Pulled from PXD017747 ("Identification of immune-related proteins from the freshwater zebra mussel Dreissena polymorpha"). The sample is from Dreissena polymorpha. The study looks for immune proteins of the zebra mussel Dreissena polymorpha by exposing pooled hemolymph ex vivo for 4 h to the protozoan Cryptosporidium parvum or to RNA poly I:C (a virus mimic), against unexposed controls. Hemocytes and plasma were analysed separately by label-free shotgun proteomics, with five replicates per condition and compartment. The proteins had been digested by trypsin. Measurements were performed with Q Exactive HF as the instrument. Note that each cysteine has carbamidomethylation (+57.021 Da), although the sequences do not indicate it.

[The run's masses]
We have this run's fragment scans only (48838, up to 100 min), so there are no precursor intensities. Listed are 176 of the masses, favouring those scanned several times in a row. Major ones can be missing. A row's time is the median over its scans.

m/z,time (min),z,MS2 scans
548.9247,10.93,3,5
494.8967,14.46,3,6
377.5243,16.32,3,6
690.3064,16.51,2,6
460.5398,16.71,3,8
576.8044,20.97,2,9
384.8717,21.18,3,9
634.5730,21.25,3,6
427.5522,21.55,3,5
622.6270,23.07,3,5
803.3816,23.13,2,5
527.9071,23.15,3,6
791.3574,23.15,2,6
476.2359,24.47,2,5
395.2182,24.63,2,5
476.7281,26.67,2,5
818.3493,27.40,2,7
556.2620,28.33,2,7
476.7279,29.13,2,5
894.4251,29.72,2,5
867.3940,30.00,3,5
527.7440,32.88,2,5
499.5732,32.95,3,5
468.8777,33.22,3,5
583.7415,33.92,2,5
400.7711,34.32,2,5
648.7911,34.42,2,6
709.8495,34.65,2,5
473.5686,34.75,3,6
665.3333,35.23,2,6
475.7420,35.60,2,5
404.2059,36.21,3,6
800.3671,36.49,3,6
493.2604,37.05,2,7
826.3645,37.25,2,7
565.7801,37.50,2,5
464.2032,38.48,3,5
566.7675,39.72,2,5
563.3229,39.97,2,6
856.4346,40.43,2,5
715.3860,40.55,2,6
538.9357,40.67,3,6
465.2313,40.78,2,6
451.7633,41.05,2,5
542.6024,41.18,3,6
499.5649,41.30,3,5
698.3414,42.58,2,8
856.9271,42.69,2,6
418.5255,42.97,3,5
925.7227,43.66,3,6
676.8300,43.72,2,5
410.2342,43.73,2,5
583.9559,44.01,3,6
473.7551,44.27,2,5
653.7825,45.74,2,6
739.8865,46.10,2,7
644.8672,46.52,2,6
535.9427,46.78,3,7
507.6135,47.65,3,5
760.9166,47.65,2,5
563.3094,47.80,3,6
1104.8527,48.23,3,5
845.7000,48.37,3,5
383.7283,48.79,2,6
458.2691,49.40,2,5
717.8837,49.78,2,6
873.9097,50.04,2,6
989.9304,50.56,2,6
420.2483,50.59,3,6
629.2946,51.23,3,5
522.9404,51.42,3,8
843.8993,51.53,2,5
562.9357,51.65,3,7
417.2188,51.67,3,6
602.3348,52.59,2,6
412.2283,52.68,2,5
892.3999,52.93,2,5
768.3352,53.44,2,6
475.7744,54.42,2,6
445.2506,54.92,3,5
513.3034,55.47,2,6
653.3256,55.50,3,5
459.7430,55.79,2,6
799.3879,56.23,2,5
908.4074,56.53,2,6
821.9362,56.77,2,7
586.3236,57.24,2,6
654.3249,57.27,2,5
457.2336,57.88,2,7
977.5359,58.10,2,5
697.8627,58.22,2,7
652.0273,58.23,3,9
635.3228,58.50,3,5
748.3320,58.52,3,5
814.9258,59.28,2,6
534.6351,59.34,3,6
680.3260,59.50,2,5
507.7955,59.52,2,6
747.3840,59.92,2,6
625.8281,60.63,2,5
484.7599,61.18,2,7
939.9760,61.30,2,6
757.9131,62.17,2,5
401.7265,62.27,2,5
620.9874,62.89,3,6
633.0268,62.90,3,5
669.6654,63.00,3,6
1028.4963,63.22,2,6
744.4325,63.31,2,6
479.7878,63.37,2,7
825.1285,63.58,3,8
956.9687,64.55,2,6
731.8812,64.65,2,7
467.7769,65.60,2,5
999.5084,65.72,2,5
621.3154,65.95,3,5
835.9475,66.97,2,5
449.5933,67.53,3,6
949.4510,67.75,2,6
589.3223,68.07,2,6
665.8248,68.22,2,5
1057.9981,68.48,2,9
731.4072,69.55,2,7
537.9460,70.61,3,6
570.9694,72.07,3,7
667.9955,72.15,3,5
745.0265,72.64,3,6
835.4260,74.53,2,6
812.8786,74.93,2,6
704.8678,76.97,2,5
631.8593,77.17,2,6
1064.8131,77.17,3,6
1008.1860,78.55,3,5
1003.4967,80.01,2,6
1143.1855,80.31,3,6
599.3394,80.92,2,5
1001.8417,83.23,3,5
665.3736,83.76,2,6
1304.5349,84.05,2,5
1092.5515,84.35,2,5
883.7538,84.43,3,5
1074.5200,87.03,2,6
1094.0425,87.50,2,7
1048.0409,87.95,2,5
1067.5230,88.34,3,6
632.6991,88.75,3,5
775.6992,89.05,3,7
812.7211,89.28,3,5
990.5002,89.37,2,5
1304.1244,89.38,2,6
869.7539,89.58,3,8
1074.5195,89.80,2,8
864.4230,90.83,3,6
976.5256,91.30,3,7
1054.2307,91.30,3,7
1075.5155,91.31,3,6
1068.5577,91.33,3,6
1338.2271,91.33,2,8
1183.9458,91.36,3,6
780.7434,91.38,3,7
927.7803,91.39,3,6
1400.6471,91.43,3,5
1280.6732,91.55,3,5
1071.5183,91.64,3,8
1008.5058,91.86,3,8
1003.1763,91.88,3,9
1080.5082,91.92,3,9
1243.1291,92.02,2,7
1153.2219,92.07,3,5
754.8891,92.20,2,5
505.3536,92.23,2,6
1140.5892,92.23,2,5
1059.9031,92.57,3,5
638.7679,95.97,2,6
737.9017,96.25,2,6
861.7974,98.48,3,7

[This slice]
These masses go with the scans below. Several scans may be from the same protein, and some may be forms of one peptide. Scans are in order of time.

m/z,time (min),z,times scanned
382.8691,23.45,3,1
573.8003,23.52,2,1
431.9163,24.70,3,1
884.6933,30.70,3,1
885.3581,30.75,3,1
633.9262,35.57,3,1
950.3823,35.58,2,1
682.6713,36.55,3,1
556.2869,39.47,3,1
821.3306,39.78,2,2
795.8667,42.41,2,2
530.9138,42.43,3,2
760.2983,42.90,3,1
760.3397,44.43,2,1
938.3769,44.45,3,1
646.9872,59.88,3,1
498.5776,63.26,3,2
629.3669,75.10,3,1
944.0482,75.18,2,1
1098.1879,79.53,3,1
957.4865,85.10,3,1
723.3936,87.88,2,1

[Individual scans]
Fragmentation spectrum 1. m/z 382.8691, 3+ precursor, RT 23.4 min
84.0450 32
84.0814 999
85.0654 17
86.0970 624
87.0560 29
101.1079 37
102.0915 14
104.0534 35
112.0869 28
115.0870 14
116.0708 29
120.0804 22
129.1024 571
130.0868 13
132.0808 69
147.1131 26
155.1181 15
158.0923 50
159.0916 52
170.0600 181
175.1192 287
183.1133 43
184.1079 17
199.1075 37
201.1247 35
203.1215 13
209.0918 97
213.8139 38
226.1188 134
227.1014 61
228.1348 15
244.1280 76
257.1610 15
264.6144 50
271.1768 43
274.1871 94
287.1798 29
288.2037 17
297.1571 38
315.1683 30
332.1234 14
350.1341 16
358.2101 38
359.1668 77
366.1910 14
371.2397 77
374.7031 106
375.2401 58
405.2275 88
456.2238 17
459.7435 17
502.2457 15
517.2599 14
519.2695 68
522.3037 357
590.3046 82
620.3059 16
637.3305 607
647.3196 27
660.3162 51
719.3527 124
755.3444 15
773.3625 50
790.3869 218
Best candidate: IDKAEANMVR (prob. 0.75)
Annotation: y1 at 175.1192 | y2 at 274.1871 | y3 at 405.2275 | y3 2+ at 203.1215 | y4 at 519.2695 | y5 at 590.3046 | y6 at 719.3527 | y7 at 790.3869 | y8 2+ at 459.7435 | y9 2+ at 517.2599 | y1-NH3 at 158.0923 | y2-NH3 at 257.1610 | y4-NH3 at 502.2457 | y7-NH3 at 773.3625 | a2 at 201.1247 | int. DKA at 315.1683 | immonium E-H2O at 84.0450 | immonium K-NH3 at 84.0814 | immonium L/I at 86.0970 | immonium N at 87.0560 | immonium K at 101.1079 | immonium M at 104.0534 | immonium R-NH3 at 112.0869

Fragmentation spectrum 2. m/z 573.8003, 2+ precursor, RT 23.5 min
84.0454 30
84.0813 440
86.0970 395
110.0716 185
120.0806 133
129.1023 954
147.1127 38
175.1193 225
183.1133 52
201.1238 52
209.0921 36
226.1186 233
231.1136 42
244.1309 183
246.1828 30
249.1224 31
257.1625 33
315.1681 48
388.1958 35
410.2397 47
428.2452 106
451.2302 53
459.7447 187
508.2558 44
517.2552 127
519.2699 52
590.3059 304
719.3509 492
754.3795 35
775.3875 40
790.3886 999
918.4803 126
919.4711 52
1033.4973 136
Best candidate: IDKAEANMVR (prob. 0.75)
Annotation: y1 at 175.1193 | y4 at 519.2699 | y5 at 590.3059 | y6 at 719.3509 | y7 at 790.3886 | y8 at 918.4803 | y8 2+ at 459.7447 | y9 at 1033.4973 | y9 2+ at 517.2552 | b4 at 428.2452 | y2-NH3 at 257.1625 | y3-NH3 at 388.1958 | y8-NH3 2+ at 451.2302 | y9-H2O 2+ at 508.2558 | b4-H2O at 410.2397 | a2 at 201.1238 | int. MV at 231.1136 | int. DK at 244.1309 | int. DKA at 315.1681 | immonium E-H2O at 84.0454 | immonium K-NH3 at 84.0813 | immonium L/I at 86.0970

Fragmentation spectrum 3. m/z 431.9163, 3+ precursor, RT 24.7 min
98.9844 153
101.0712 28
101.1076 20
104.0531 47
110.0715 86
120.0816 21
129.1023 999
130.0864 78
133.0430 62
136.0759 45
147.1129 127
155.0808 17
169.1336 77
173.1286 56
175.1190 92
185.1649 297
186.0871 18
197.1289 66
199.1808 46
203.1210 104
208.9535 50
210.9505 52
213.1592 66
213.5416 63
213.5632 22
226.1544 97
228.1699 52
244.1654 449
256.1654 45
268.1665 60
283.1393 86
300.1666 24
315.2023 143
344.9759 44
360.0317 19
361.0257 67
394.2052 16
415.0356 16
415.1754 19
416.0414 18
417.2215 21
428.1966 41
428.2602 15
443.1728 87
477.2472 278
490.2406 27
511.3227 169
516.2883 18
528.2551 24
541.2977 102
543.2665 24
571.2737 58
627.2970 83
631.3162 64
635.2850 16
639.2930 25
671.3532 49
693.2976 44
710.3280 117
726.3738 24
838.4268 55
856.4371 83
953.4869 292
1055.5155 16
Best candidate: IVKPGQCPVAPK (prob. 0.99)
Protein: Kielin/chordin-like protein (DPMN_076864, A0A9D4BNS7)
Annotation: y1 at 147.1129 | y2 at 244.1654 | y3 at 315.2023 | y5 at 511.3227 | y5 2+ at 256.1654 | y6 at 671.3532 | y8 at 856.4371 | y9 at 953.4869 | y9 2+ at 477.2472 | y10 2+ at 541.2977 | b2 at 213.1592 | y1-H2O at 129.1023 | y1-NH3 at 130.0864 | y2-H2O at 226.1544 | a2 at 185.1649 | int. PVA at 268.1665 | int. PGQ at 283.1393 | int. CPVA at 428.1966 | int. PGQC at 443.1728 | int. PGQCPV at 639.2930 | immonium Q at 101.0712 | immonium K at 101.1076 | immonium C(cam) at 133.0430

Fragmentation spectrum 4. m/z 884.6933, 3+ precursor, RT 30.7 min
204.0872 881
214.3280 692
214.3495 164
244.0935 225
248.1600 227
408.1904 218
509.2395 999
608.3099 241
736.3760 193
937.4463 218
Best candidate: DGAQFKDECNTCQCSNGAVTCTK via the M+1 peak (prob. 0.85)
Protein: Kielin/chordin-like protein (DPMN_076864, A0A9D4BNS7)
Annotation: y2 at 248.1600 | y3 at 408.1904 | y4 at 509.2395 | y5 at 608.3099 | y7 at 736.3760 | y9 at 937.4463 | b3 at 244.0935

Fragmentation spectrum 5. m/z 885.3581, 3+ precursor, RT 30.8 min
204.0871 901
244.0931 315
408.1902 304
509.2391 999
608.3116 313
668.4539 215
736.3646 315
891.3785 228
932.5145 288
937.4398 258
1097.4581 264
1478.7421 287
Best candidate: DGAQFKDECNTCQCSNGAVTCTK via the M+3 peak (prob. 0.50); or DGAQFKDECN[+0.9840]TCQCSNGAVTCTK via the M+2 peak (prob. 0.30); or DGAQFKDECNTCQ[+0.9840]CSNGAVTCTK via the M+2 peak (prob. 0.05)
Protein: Kielin/chordin-like protein (DPMN_076864, A0A9D4BNS7)
Annotation (first sequence): y3 at 408.1902 | y4 at 509.2391 | y5 at 608.3116 | y7 at 736.3646 | y9 at 937.4398 | y10 at 1097.4581 | b3 at 244.0931 | b8 at 891.3785

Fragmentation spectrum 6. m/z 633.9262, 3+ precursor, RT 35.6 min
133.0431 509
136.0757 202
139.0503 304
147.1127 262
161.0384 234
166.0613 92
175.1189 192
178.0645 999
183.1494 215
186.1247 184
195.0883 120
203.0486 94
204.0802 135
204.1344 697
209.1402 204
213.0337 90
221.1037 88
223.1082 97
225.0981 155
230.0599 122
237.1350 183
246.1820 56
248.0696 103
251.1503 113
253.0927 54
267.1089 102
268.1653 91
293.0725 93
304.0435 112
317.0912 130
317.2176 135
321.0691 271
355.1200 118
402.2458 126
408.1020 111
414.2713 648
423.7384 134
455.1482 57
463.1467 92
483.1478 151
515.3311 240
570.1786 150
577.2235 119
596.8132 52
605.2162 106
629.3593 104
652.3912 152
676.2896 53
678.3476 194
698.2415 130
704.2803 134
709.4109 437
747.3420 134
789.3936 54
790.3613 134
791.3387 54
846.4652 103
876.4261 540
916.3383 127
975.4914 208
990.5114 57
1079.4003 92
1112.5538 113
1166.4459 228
Best candidate: CCSYGCHVSCTNPLGK (prob. 0.99)
Protein: Kielin/chordin-like protein (DPMN_076864, A0A9D4BNS7)
Annotation: y1 at 147.1127 | y2 at 204.1344 | y3 at 317.2176 | y4 at 414.2713 | y6 at 629.3593 | y7 at 789.3936 | y8 at 876.4261 | y9 at 975.4914 | y10 at 1112.5538 | y14 2+ at 790.3613 | b2 at 321.0691 | b3 at 408.1020 | b7 2+ at 463.1467 | y2-H2O at 186.1247 | a1 at 133.0431 | a2 at 293.0725 | int. PLG at 268.1653 | int. GCH at 355.1200 | immonium Y at 136.0757

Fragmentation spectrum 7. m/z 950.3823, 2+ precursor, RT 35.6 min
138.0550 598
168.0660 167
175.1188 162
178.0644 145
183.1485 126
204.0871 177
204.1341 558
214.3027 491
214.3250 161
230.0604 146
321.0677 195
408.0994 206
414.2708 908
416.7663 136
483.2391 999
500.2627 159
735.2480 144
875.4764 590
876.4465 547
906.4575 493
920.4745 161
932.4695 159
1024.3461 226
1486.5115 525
Same neutral mass as scan 6, at another charge and at about the same time. Recurring here: scan 6's b2, b3, y2 and y4.
Best candidate: CCSYGCHVSCTNPLGK (prob. 0.90)
Protein: Kielin/chordin-like protein (DPMN_076864, A0A9D4BNS7)
Annotation: y2 at 204.1341 | y4 at 414.2708 | b2 at 321.0677 | b3 at 408.0994 | b8 at 1024.3461 | b12 at 1486.5115 | b12-NH3 2+ at 735.2480

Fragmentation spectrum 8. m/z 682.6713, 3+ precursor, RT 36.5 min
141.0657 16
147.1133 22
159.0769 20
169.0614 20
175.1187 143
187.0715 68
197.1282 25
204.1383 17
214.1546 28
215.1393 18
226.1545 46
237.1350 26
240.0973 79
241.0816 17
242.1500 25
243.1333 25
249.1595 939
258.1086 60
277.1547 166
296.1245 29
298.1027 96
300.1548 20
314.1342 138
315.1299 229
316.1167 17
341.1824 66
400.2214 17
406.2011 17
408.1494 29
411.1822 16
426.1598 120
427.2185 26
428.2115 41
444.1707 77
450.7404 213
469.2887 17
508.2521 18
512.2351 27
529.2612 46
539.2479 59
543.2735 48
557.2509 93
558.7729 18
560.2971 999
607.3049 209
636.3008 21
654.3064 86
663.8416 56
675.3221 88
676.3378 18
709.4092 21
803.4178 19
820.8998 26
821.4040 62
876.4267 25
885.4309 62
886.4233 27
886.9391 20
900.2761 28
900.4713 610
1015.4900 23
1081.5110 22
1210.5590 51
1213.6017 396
Best candidate: YIEGEQLPTDPKDPCKR (prob. 0.99)
Protein: Kielin/chordin-like protein (DPMN_076864, A0A9D4BNS7)
Annotation: y1 at 175.1187 | y4 at 560.2971 | y5 at 675.3221 | y6 at 803.4178 | y7 at 900.4713 | y7 2+ at 450.7404 | y8 at 1015.4900 | y8 2+ at 508.2521 | y9 2+ at 558.7729 | y10 at 1213.6017 | y10 2+ at 607.3049 | y11 2+ at 663.8416 | y14 2+ at 820.8998 | y15 2+ at 885.4309 | b2 at 277.1547 | b3 at 406.2011 | y4-NH3 at 543.2735 | y15-H2O 2+ at 876.4267 | a2 at 249.1595 | int. EG-CO at 159.0769 | int. EG-H2O at 169.0614 | int. EG at 187.0715 | int. QL-CO at 214.1546 | int. IE-CO at 215.1393 | int. PK at 226.1545 | int. EQ-H2O at 240.0973 | int. QL at 242.1500 | int. IE at 243.1333 | int. EQ at 258.1086 | int. PTD-H2O at 296.1245 | int. IEG at 300.1548 | int. PTD at 314.1342 | int. GEQ at 315.1299 | int. DPK at 341.1824 | int. LPTD at 427.2185 | int. GEQL at 428.2115 | int. EGEQ at 444.1707 | int. PTDPKD at 654.3064

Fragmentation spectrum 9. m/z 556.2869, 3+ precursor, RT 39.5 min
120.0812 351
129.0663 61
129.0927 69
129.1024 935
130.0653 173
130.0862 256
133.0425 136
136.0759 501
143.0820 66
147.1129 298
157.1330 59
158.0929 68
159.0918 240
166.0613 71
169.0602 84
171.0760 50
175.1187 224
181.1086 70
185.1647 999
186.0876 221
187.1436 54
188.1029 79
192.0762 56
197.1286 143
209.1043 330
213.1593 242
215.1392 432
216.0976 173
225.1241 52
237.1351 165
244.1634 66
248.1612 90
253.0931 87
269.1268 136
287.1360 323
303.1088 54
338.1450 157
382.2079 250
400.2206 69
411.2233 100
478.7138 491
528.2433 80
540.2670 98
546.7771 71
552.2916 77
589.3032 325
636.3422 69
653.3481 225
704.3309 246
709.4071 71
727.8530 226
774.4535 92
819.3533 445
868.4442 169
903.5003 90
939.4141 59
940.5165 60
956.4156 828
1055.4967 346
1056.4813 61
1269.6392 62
Best candidate: VLGQTLVHDDSVNNR (prob. 0.99)
Protein: Uncharacterized protein (DPMN_005099, A0A9D4RTK6)
Annotation: y1 at 175.1187 | y5 at 589.3032 | y6 at 704.3309 | y7 at 819.3533 | y8 at 956.4156 | y8 2+ at 478.7138 | y9 at 1055.4967 | y9 2+ at 528.2433 | y13 2+ at 727.8530 | b2 at 213.1593 | y1-NH3 at 158.0929 | a2 at 185.1647 | int. GQT at 287.1360 | int. LGQT at 400.2206

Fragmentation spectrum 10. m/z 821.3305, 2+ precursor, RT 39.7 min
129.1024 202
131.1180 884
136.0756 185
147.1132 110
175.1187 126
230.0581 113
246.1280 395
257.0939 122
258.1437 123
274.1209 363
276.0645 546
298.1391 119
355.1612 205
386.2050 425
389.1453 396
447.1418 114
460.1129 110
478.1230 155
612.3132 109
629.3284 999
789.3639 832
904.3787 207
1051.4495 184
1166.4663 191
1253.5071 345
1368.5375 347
Best candidate: LCDSDFDCPEQQK (prob. 0.99)
Protein: Kielin/chordin-like protein (DPMN_076864, A0A9D4BNS7)
Annotation: y1 at 147.1132 | y5 at 629.3284 | y6 at 789.3639 | y7 at 904.3787 | y8 at 1051.4495 | y9 at 1166.4663 | y10 at 1253.5071 | y11 at 1368.5375 | b2 at 274.1209 | b3 at 389.1453 | y1-H2O at 129.1024 | y2-NH3 at 258.1437 | y3-NH3 at 386.2050 | a2 at 246.1280 | int. CD at 276.0645 | int. PEQ at 355.1612 | int. CDSD at 478.1230

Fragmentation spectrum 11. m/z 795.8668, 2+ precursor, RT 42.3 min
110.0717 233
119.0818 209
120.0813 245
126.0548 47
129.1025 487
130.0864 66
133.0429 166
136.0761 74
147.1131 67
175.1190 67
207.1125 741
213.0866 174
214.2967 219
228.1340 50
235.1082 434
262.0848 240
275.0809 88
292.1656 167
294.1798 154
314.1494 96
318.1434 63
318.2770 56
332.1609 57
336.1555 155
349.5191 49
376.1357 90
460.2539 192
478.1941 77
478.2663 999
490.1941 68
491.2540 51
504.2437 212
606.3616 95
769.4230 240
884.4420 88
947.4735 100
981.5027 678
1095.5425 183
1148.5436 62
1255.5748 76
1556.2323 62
Best candidate: SFTCNPDYKP[+15.9949]AFK (prob. 0.75)
Protein: EGF-like domain-containing protein (DPMN_153807, A0A9D4J994), if the peptide is right
Annotation: y1 at 147.1131 | y2 at 294.1798 | y4 at 478.2663 | y5 at 606.3616 | y6 at 769.4230 | y7 at 884.4420 | y8 at 981.5027 | y8 2+ at 491.2540 | y9 at 1095.5425 | y10 at 1255.5748 | b2 at 235.1082 | b3 at 336.1555 | y1-H2O at 129.1025 | y1-NH3 at 130.0864 | y4-H2O at 460.2539 | b3-H2O at 318.1434 | a2 at 207.1125 | int. PD at 213.0866 | int. TC at 262.0848 | int. CN at 275.0809 | int. YK at 292.1656 | int. P[+15.9949]AF at 332.1609 | int. NPDY at 490.1941 | int. PDYK at 504.2437 | immonium F at 120.0813 | immonium C(cam) at 133.0429 | immonium Y at 136.0761

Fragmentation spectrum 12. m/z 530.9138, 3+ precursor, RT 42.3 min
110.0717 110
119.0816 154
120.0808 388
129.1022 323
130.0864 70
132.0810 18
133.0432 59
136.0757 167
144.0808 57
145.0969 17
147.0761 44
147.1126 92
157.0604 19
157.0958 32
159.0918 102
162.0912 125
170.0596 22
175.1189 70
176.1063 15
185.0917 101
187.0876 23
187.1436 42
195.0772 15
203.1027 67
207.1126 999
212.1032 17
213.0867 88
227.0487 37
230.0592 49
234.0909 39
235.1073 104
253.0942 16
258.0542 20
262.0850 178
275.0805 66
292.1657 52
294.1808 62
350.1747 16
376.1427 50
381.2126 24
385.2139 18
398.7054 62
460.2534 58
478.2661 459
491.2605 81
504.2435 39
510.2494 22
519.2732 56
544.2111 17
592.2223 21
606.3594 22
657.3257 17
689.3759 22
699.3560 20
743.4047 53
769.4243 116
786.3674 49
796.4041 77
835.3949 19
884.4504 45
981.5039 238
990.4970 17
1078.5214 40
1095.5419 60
Best candidate: SFTCNPDYKP[+15.9949]AFK (prob. 0.60)
Protein: EGF-like domain-containing protein (DPMN_153807, A0A9D4J994), if the peptide is right
Annotation: y1 at 147.1126 | y2 at 294.1808 | y4 at 478.2661 | y5 at 606.3594 | y6 at 769.4243 | y6 2+ at 385.2139 | y7 at 884.4504 | y8 at 981.5039 | y9 at 1095.5419 | b2 at 235.1073 | y1-H2O at 129.1022 | y1-NH3 at 130.0864 | y4-H2O at 460.2534 | y9-NH3 at 1078.5214 | b5-H2O at 592.2223 | a2 at 207.1126 | int. P[+15.9949]A-CO at 157.0958 | int. P[+15.9949]A at 185.0917 | int. NP at 212.1032 | int. PD at 213.0867 | int. TC-CO at 234.0909 | int. TC at 262.0850 | int. CN at 275.0805 | int. YK at 292.1657 | int. PDYK at 504.2435 | immonium F at 120.0808 | immonium C(cam) at 133.0432 | immonium Y at 136.0757

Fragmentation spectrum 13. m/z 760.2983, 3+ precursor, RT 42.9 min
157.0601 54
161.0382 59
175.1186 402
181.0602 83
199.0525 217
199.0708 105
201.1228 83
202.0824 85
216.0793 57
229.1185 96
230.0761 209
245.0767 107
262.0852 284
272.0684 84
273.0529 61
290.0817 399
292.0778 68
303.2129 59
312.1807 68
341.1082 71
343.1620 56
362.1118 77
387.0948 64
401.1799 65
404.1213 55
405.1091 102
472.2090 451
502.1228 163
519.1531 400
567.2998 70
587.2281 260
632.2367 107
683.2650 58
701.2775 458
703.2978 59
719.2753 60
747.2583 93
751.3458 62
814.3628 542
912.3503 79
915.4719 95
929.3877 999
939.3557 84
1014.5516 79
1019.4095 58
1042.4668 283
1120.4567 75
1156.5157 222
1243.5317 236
Best candidate: CENDIDECSNIDLNDCHR (prob. 0.99)
Protein: EGF-like domain-containing protein (DPMN_153807, A0A9D4J994)
Annotation: y1 at 175.1186 | y2 at 312.1807 | y3 at 472.2090 | y4 at 587.2281 | y5 at 701.2775 | y6 at 814.3628 | y7 at 929.3877 | y8 at 1042.4668 | y9 at 1156.5157 | y10 at 1243.5317 | b2 at 290.0817 | b3 at 404.1213 | b4 at 519.1531 | b5 at 632.2367 | b6 at 747.2583 | y5-H2O at 683.2650 | y7-NH3 at 912.3503 | b2-H2O at 272.0684 | b3-NH3 at 387.0948 | b4-NH3 at 502.1228 | a2 at 262.0852 | int. DI-CO at 201.1228 | int. SN at 202.0824 | int. DI at 229.1185 | int. ND at 230.0761 | int. DE at 245.0767 | int. NDI at 343.1620 | int. CSN at 362.1118 | int. DEC at 405.1091

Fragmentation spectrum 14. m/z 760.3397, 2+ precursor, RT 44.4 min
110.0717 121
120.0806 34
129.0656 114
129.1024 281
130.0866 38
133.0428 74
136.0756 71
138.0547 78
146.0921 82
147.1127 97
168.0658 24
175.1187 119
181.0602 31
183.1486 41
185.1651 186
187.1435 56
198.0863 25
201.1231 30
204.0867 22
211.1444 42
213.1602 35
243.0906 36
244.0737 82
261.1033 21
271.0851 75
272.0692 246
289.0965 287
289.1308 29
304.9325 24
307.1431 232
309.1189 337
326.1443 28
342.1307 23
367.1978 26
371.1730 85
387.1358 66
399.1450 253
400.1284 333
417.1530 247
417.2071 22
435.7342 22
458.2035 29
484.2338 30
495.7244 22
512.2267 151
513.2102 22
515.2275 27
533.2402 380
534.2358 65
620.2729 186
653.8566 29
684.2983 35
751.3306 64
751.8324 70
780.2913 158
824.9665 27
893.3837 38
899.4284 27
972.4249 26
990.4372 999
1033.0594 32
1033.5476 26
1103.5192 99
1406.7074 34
Best candidate: unknown

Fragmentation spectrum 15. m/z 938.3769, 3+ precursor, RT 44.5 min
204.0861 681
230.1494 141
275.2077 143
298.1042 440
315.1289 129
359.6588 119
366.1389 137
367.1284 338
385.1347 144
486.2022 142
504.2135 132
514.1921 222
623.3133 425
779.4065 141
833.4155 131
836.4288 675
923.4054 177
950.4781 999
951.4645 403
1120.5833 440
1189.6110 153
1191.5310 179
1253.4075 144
Best candidate: QGESFMDDCNSCTCGINGGVSCTKK via the M+1 peak (prob. 0.85)
Protein: Kielin/chordin-like protein (DPMN_076864, A0A9D4BNS7)
Annotation: y2 at 275.2077 | y5 at 623.3133 | y7 at 779.4065 | y8 at 836.4288 | y9 at 950.4781 | y11 at 1120.5833 | b3 at 315.1289 | b3-NH3 at 298.1042 | b4-NH3 at 385.1347 | b11-H2O at 1253.4075 | int. TK at 230.1494

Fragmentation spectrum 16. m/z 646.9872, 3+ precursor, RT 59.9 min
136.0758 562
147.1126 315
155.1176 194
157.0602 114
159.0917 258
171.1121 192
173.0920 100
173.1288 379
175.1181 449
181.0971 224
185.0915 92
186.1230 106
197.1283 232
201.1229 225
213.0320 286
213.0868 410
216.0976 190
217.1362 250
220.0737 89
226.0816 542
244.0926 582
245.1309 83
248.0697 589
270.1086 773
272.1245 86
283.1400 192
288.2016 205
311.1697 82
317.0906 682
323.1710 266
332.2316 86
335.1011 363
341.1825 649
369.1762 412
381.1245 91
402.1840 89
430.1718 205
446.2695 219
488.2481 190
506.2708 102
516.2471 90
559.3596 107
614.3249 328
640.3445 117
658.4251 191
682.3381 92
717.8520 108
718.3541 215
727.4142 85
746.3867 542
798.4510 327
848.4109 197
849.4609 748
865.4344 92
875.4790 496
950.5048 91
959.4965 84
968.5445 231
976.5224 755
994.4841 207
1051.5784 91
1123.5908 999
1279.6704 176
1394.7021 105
Best candidate: SCSIPDGVFTGCVLNGKK (prob. 0.99)
Protein: Kielin/chordin-like protein (DPMN_076864, A0A9D4BNS7)
Annotation: y1 at 147.1126 | y3 at 332.2316 | y4 at 446.2695 | y5 at 559.3596 | y6 at 658.4251 | y8 at 875.4790 | y9 at 976.5224 | y10 at 1123.5908 | y12 at 1279.6704 | y12 2+ at 640.3445 | y13 at 1394.7021 | y14 2+ at 746.3867 | b2 at 248.0697 | b3 at 335.1011 | y9-NH3 at 959.4965 | b3-H2O at 317.0906 | b4-H2O at 430.1718 | a2 at 220.0737 | int. PDG at 270.1086 | int. DGV at 272.1245 | int. PDGV at 369.1762 | int. PDGVF at 516.2471

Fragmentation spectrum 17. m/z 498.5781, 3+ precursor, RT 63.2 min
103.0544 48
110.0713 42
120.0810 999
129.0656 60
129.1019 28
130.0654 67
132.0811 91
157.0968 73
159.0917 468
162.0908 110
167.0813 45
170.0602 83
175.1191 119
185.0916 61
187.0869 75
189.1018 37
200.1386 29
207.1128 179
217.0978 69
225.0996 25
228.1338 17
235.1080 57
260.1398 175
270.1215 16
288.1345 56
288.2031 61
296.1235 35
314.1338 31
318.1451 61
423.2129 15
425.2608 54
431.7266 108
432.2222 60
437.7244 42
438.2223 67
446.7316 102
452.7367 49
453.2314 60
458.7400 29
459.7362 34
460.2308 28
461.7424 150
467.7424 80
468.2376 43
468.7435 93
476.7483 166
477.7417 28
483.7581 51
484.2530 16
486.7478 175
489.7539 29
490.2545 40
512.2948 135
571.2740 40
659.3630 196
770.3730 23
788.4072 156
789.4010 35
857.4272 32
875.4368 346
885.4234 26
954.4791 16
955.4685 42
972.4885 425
Best candidate: FSTWPSEFSHLR (prob. 0.99)
Protein: Uncharacterized protein (DPMN_041665, A0A9D4HWE7)
Annotation: y1 at 175.1191 | y2 at 288.2031 | y3 at 425.2608 | y4 at 512.2948 | y5 at 659.3630 | y6 at 788.4072 | y7 at 875.4368 | y7 2+ at 438.2223 | y8 at 972.4885 | y8 2+ at 486.7478 | b2 at 235.1080 | y7-H2O at 857.4272 | y8-H2O at 954.4791 | y8-NH3 at 955.4685 | y8-H2O 2+ at 477.7417 | y9-NH3 2+ at 571.2740 | b2-H2O at 217.0978 | b3-H2O at 318.1451 | a2 at 207.1128 | int. PS-CO at 157.0968 | int. PS-H2O at 167.0813 | int. PS at 185.0916 | int. SH at 225.0996 | int. TW-CO at 260.1398 | int. TW-H2O at 270.1215 | int. TW at 288.1345 | int. PSE-H2O at 296.1235 | int. PSE at 314.1338 | immonium H at 110.0713 | immonium F at 120.0810 | immonium W at 159.0917

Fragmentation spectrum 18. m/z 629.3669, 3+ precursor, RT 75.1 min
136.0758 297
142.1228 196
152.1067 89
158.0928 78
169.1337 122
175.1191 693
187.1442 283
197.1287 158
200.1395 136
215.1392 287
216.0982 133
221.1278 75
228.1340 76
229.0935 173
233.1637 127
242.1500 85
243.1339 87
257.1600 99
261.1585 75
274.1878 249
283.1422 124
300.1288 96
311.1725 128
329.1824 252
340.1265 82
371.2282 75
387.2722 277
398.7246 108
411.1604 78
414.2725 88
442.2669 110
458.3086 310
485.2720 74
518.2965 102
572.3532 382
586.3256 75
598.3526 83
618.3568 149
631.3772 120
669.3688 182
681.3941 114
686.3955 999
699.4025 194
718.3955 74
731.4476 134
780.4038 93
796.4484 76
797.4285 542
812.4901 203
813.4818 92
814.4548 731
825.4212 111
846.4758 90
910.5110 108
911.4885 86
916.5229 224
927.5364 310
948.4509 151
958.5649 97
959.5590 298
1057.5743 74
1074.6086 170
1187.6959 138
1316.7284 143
Best candidate: LTNLKELFLQNNALVR (prob. 0.99)
Protein: Uncharacterized protein (DPMN_041665, A0A9D4HWE7)
Annotation: y1 at 175.1191 | y2 at 274.1878 | y3 at 387.2722 | y4 at 458.3086 | y5 at 572.3532 | y6 at 686.3955 | y7 at 814.4548 | y8 at 927.5364 | y9 at 1074.6086 | y10 at 1187.6959 | y11 at 1316.7284 | b2 at 215.1392 | b3 at 329.1824 | b4 at 442.2669 | b6 at 699.4025 | b7 at 812.4901 | b8 at 959.5590 | y1-NH3 at 158.0928 | y2-NH3 at 257.1600 | y6-NH3 at 669.3688 | y7-NH3 at 797.4285 | y8-NH3 at 910.5110 | y9-NH3 at 1057.5743 | b2-H2O at 197.1287 | b3-H2O at 311.1725 | b6-H2O at 681.3941 | a2 at 187.1442 | a4 at 414.2725 | int. NL-CO at 200.1395 | int. TN at 216.0982 | int. NL at 228.1340 | int. NN at 229.0935 | int. LF-CO at 233.1637 | int. LQ at 242.1500 | int. EL at 243.1339 | int. LF at 261.1585 | int. NNA at 300.1288 | int. LKE at 371.2282 | int. NLKE at 485.2720 | int. KELF at 518.2965

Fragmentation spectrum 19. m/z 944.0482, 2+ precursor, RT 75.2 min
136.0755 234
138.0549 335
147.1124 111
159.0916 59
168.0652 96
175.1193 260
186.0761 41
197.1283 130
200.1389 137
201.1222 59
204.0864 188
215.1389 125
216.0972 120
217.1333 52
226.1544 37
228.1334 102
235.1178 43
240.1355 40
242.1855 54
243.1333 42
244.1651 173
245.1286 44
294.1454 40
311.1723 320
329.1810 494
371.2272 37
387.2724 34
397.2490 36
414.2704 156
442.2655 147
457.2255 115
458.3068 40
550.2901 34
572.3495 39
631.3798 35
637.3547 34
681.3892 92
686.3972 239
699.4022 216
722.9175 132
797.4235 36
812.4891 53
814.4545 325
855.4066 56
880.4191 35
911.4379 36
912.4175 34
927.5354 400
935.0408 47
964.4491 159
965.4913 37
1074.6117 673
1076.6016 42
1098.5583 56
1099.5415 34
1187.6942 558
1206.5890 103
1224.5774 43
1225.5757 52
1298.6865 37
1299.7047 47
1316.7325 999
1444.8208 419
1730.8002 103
Best candidate: LTNLKELFLQNNALVR via the M+1 peak (prob. 0.99)
Protein: Uncharacterized protein (DPMN_041665, A0A9D4HWE7)
Annotation: y1 at 175.1193 | y3 at 387.2724 | y4 at 458.3068 | y5 at 572.3495 | y6 at 686.3972 | y7 at 814.4545 | y8 at 927.5354 | y9 at 1074.6117 | y10 at 1187.6942 | y11 at 1316.7325 | y12 at 1444.8208 | y12 2+ at 722.9175 | b2 at 215.1389 | b3 at 329.1810 | b4 at 442.2655 | b6 at 699.4022 | b7 at 812.4891 | y7-NH3 at 797.4235 | y11-NH3 at 1299.7047 | b2-H2O at 197.1283 | b3-H2O at 311.1723 | b6-H2O at 681.3892 | a4 at 414.2704 | parent-NH3 2+ at 935.0408 | int. NL-CO at 200.1389 | int. TN at 216.0972 | int. NL at 228.1334 | int. LK at 242.1855 | int. EL at 243.1333 | int. LKE at 371.2272

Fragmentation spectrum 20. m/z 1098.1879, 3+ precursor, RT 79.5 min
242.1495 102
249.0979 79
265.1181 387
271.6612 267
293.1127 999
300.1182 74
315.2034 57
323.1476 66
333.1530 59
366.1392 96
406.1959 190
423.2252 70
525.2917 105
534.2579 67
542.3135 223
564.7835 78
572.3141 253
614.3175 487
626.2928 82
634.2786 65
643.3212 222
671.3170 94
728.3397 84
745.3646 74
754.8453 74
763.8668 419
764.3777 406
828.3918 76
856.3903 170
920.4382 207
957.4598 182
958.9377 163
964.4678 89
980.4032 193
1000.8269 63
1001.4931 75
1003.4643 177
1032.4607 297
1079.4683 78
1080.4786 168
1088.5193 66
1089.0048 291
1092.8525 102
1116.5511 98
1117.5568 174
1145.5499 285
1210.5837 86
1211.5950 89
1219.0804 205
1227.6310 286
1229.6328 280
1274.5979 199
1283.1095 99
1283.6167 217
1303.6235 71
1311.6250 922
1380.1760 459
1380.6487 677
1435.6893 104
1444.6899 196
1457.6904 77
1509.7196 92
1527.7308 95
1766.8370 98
Best candidate: YEIQHGQFLIFTCEPSDVFYFEPNRR (prob. 0.99)
Protein: EGF-like domain-containing protein (DPMN_153807, A0A9D4J994)
Annotation: y4 at 542.3135 | y4 2+ at 271.6612 | y8 2+ at 564.7835 | y9 at 1227.6310 | y9 2+ at 614.3175 | y12 2+ at 763.8668 | y13 2+ at 828.3918 | y15 2+ at 958.9377 | y16 2+ at 1032.4607 | y17 2+ at 1089.0048 | y18 2+ at 1145.5499 | y19 2+ at 1219.0804 | y20 2+ at 1283.1095 | y22 2+ at 1380.1760 | y24 3+ at 1000.8269 | b2 at 293.1127 | b3 at 406.1959 | b4 at 534.2579 | b5 at 671.3170 | b6 at 728.3397 | b7 at 856.3903 | b8 at 1003.4643 | b9 at 1116.5511 | b10 at 1229.6328 | b14 at 1766.8370 | b21 2+ at 1311.6250 | y4-NH3 at 525.2917 | y7-NH3 at 964.4678 | y9-NH3 at 1210.5837 | y12-NH3 at 1509.7196 | y17-NH3 2+ at 1080.4786 | y20-NH3 2+ at 1274.5979 | y23-NH3 2+ at 1435.6893 | a2 at 265.1181 | a5 at 643.3212 | int. IQ at 242.1495 | int. PSD at 300.1182 | int. QHG at 323.1476 | int. GQF at 333.1530 | y9-NH3 M+1 at 1211.5950 | y20 2+ M+1 at 1283.6167

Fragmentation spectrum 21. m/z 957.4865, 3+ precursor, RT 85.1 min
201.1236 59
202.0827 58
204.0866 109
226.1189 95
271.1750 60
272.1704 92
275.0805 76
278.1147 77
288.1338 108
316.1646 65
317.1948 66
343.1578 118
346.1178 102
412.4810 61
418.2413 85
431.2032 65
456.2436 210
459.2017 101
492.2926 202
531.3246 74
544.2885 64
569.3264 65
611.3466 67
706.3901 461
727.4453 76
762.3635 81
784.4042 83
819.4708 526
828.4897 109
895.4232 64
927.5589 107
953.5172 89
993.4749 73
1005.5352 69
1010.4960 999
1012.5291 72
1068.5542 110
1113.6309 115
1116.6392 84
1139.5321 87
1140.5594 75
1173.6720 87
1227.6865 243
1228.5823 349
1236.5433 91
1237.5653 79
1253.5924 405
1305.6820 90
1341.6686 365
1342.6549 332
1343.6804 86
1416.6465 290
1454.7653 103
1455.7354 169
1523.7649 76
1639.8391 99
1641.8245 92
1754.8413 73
Best candidate: DVQLIHIPTVGPALYNEPEYEGIFR (prob. 0.90)
Protein: Acetyl-CoA hydrolase (DPMN_118906, A0A9D4JRH9)
Annotation: y4 at 492.2926 | y6 at 784.4042 | y8 at 1010.4960 | y9 at 1139.5321 | y10 at 1253.5924 | y11 at 1416.6465 | y15 at 1754.8413 | b3 at 343.1578 | b4 at 456.2436 | b5 at 569.3264 | b6 at 706.3901 | b7 at 819.4708 | b10 at 1116.6392 | b11 at 1173.6720 | y3-NH3 at 418.2413 | y7-H2O at 895.4232 | y8-NH3 at 993.4749 | y10-NH3 at 1236.5433 | int. TV at 201.1236 | int. GPA at 226.1189 | int. YN at 278.1147

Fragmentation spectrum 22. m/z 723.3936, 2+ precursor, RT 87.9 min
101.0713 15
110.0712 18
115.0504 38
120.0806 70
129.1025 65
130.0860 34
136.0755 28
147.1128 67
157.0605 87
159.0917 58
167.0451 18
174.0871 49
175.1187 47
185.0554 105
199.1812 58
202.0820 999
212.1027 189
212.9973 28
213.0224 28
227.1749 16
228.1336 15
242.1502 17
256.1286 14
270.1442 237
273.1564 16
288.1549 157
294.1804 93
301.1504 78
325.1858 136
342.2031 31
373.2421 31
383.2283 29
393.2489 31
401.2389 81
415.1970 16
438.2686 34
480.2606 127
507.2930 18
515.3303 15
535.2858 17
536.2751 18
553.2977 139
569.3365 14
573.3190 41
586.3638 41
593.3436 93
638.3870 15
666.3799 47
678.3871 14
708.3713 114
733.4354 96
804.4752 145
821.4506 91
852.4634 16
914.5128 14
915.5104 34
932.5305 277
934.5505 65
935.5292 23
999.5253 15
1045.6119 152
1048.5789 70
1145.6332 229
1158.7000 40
Best candidate: SNVPNLIDIWFK (prob. 0.99)
Protein: Uncharacterized protein (DPMN_149287, A0A9D4FBF2)
Annotation: y1 at 147.1128 | y2 at 294.1804 | y3 at 480.2606 | y4 at 593.3436 | y5 at 708.3713 | y6 at 821.4506 | y8 at 1048.5789 | y9 at 1145.6332 | y9 2+ at 573.3190 | b2 at 202.0820 | b3 at 301.1504 | y1-H2O at 129.1025 | y1-NH3 at 130.0860 | b2-NH3 at 185.0554 | a2 at 174.0871 | a3 at 273.1564 | int. LI-CO at 199.1812 | int. PN at 212.1027 | int. LI at 227.1749 | int. NL at 228.1336 | int. PNL at 325.1858 | int. LID at 342.2031 | int. DIW at 415.1970 | int. PNLI at 438.2686 | int. PNLID at 553.2977 | int. PNLIDI at 666.3799 | immonium F at 120.0806 | immonium W at 159.0917
Apparently also in the isolation window: SSLLIQAFAQVLR [z=2] - y1 at 175.1187 | b3 at 288.1549 | b4 at 401.2389 | y4 at 515.3303 | y5 at 586.3638 | y6 at 733.4354 | y7 at 804.4752 | y8 at 932.5305 | y9 at 1045.6119 | y10 at 1158.7000

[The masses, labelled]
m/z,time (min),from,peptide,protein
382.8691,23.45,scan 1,IDKAEANMVR (uncertain),-
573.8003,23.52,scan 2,IDKAEANMVR (uncertain),-
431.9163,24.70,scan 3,IVKPGQCPVAPK,Kielin/chordin-like protein (A0A9D4BNS7)
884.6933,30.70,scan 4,DGAQFKDECNTCQCSNGAVTCTK via the M+1 peak,Kielin/chordin-like protein (A0A9D4BNS7)
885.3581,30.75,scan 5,DGAQFKDECNTCQCSNGAVTCTK via the M+3 peak (uncertain),Kielin/chordin-like protein (A0A9D4BNS7)
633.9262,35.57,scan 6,CCSYGCHVSCTNPLGK,Kielin/chordin-like protein (A0A9D4BNS7)
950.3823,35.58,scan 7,CCSYGCHVSCTNPLGK,Kielin/chordin-like protein (A0A9D4BNS7)
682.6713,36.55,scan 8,YIEGEQLPTDPKDPCKR,Kielin/chordin-like protein (A0A9D4BNS7)
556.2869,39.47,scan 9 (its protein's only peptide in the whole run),VLGQTLVHDDSVNNR,Uncharacterized protein (A0A9D4RTK6) (rests on one peptide)
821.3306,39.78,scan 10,LCDSDFDCPEQQK,Kielin/chordin-like protein (A0A9D4BNS7)
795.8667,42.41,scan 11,SFTCNPDYKP[+15.9949]AFK (uncertain),"EGF-like domain-containing protein (A0A9D4J994), if the peptide is right"
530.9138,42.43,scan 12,SFTCNPDYKP[+15.9949]AFK (uncertain),"EGF-like domain-containing protein (A0A9D4J994), if the peptide is right"
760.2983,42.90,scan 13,CENDIDECSNIDLNDCHR,EGF-like domain-containing protein (A0A9D4J994)
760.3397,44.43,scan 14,unknown,-
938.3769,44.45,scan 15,QGESFMDDCNSCTCGINGGVSCTKK via the M+1 peak,Kielin/chordin-like protein (A0A9D4BNS7)
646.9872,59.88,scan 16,SCSIPDGVFTGCVLNGKK,Kielin/chordin-like protein (A0A9D4BNS7)
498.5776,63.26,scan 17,FSTWPSEFSHLR,Uncharacterized protein (A0A9D4HWE7)
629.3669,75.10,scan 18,LTNLKELFLQNNALVR,Uncharacterized protein (A0A9D4HWE7)
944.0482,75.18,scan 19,LTNLKELFLQNNALVR via the M+1 peak,Uncharacterized protein (A0A9D4HWE7)
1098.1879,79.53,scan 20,YEIQHGQFLIFTCEPSDVFYFEPNRR,EGF-like domain-containing protein (A0A9D4J994)
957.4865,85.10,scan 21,DVQLIHIPTVGPALYNEPEYEGIFR,Acetyl-CoA hydrolase (A0A9D4JRH9)
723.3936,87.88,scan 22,SNVPNLIDIWFK,Uncharacterized protein (A0A9D4FBF2)

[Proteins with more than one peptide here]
- Scans 3, 4, 5, 6, 7, 8, 10, 15 and 16: 7 peptides of Kielin/chordin-like protein (DPMN_076864, A0A9D4BNS7). These scans cover residues 24-35, 57-72, 83-105, 229-253, 278-290 and 299-333 of its 371 residues.
- Scans 13 and 20: 2 peptides of EGF-like domain-containing protein (DPMN_153807, A0A9D4J994). These scans cover residues 306-331 and 427-444 of its 525 residues. Scans 11 and 12 may belong here too.
- Scans 17, 18 and 19: 2 peptides of Uncharacterized protein (DPMN_041665, A0A9D4HWE7). These scans cover residues 146-161 and 184-195 of its 222 residues.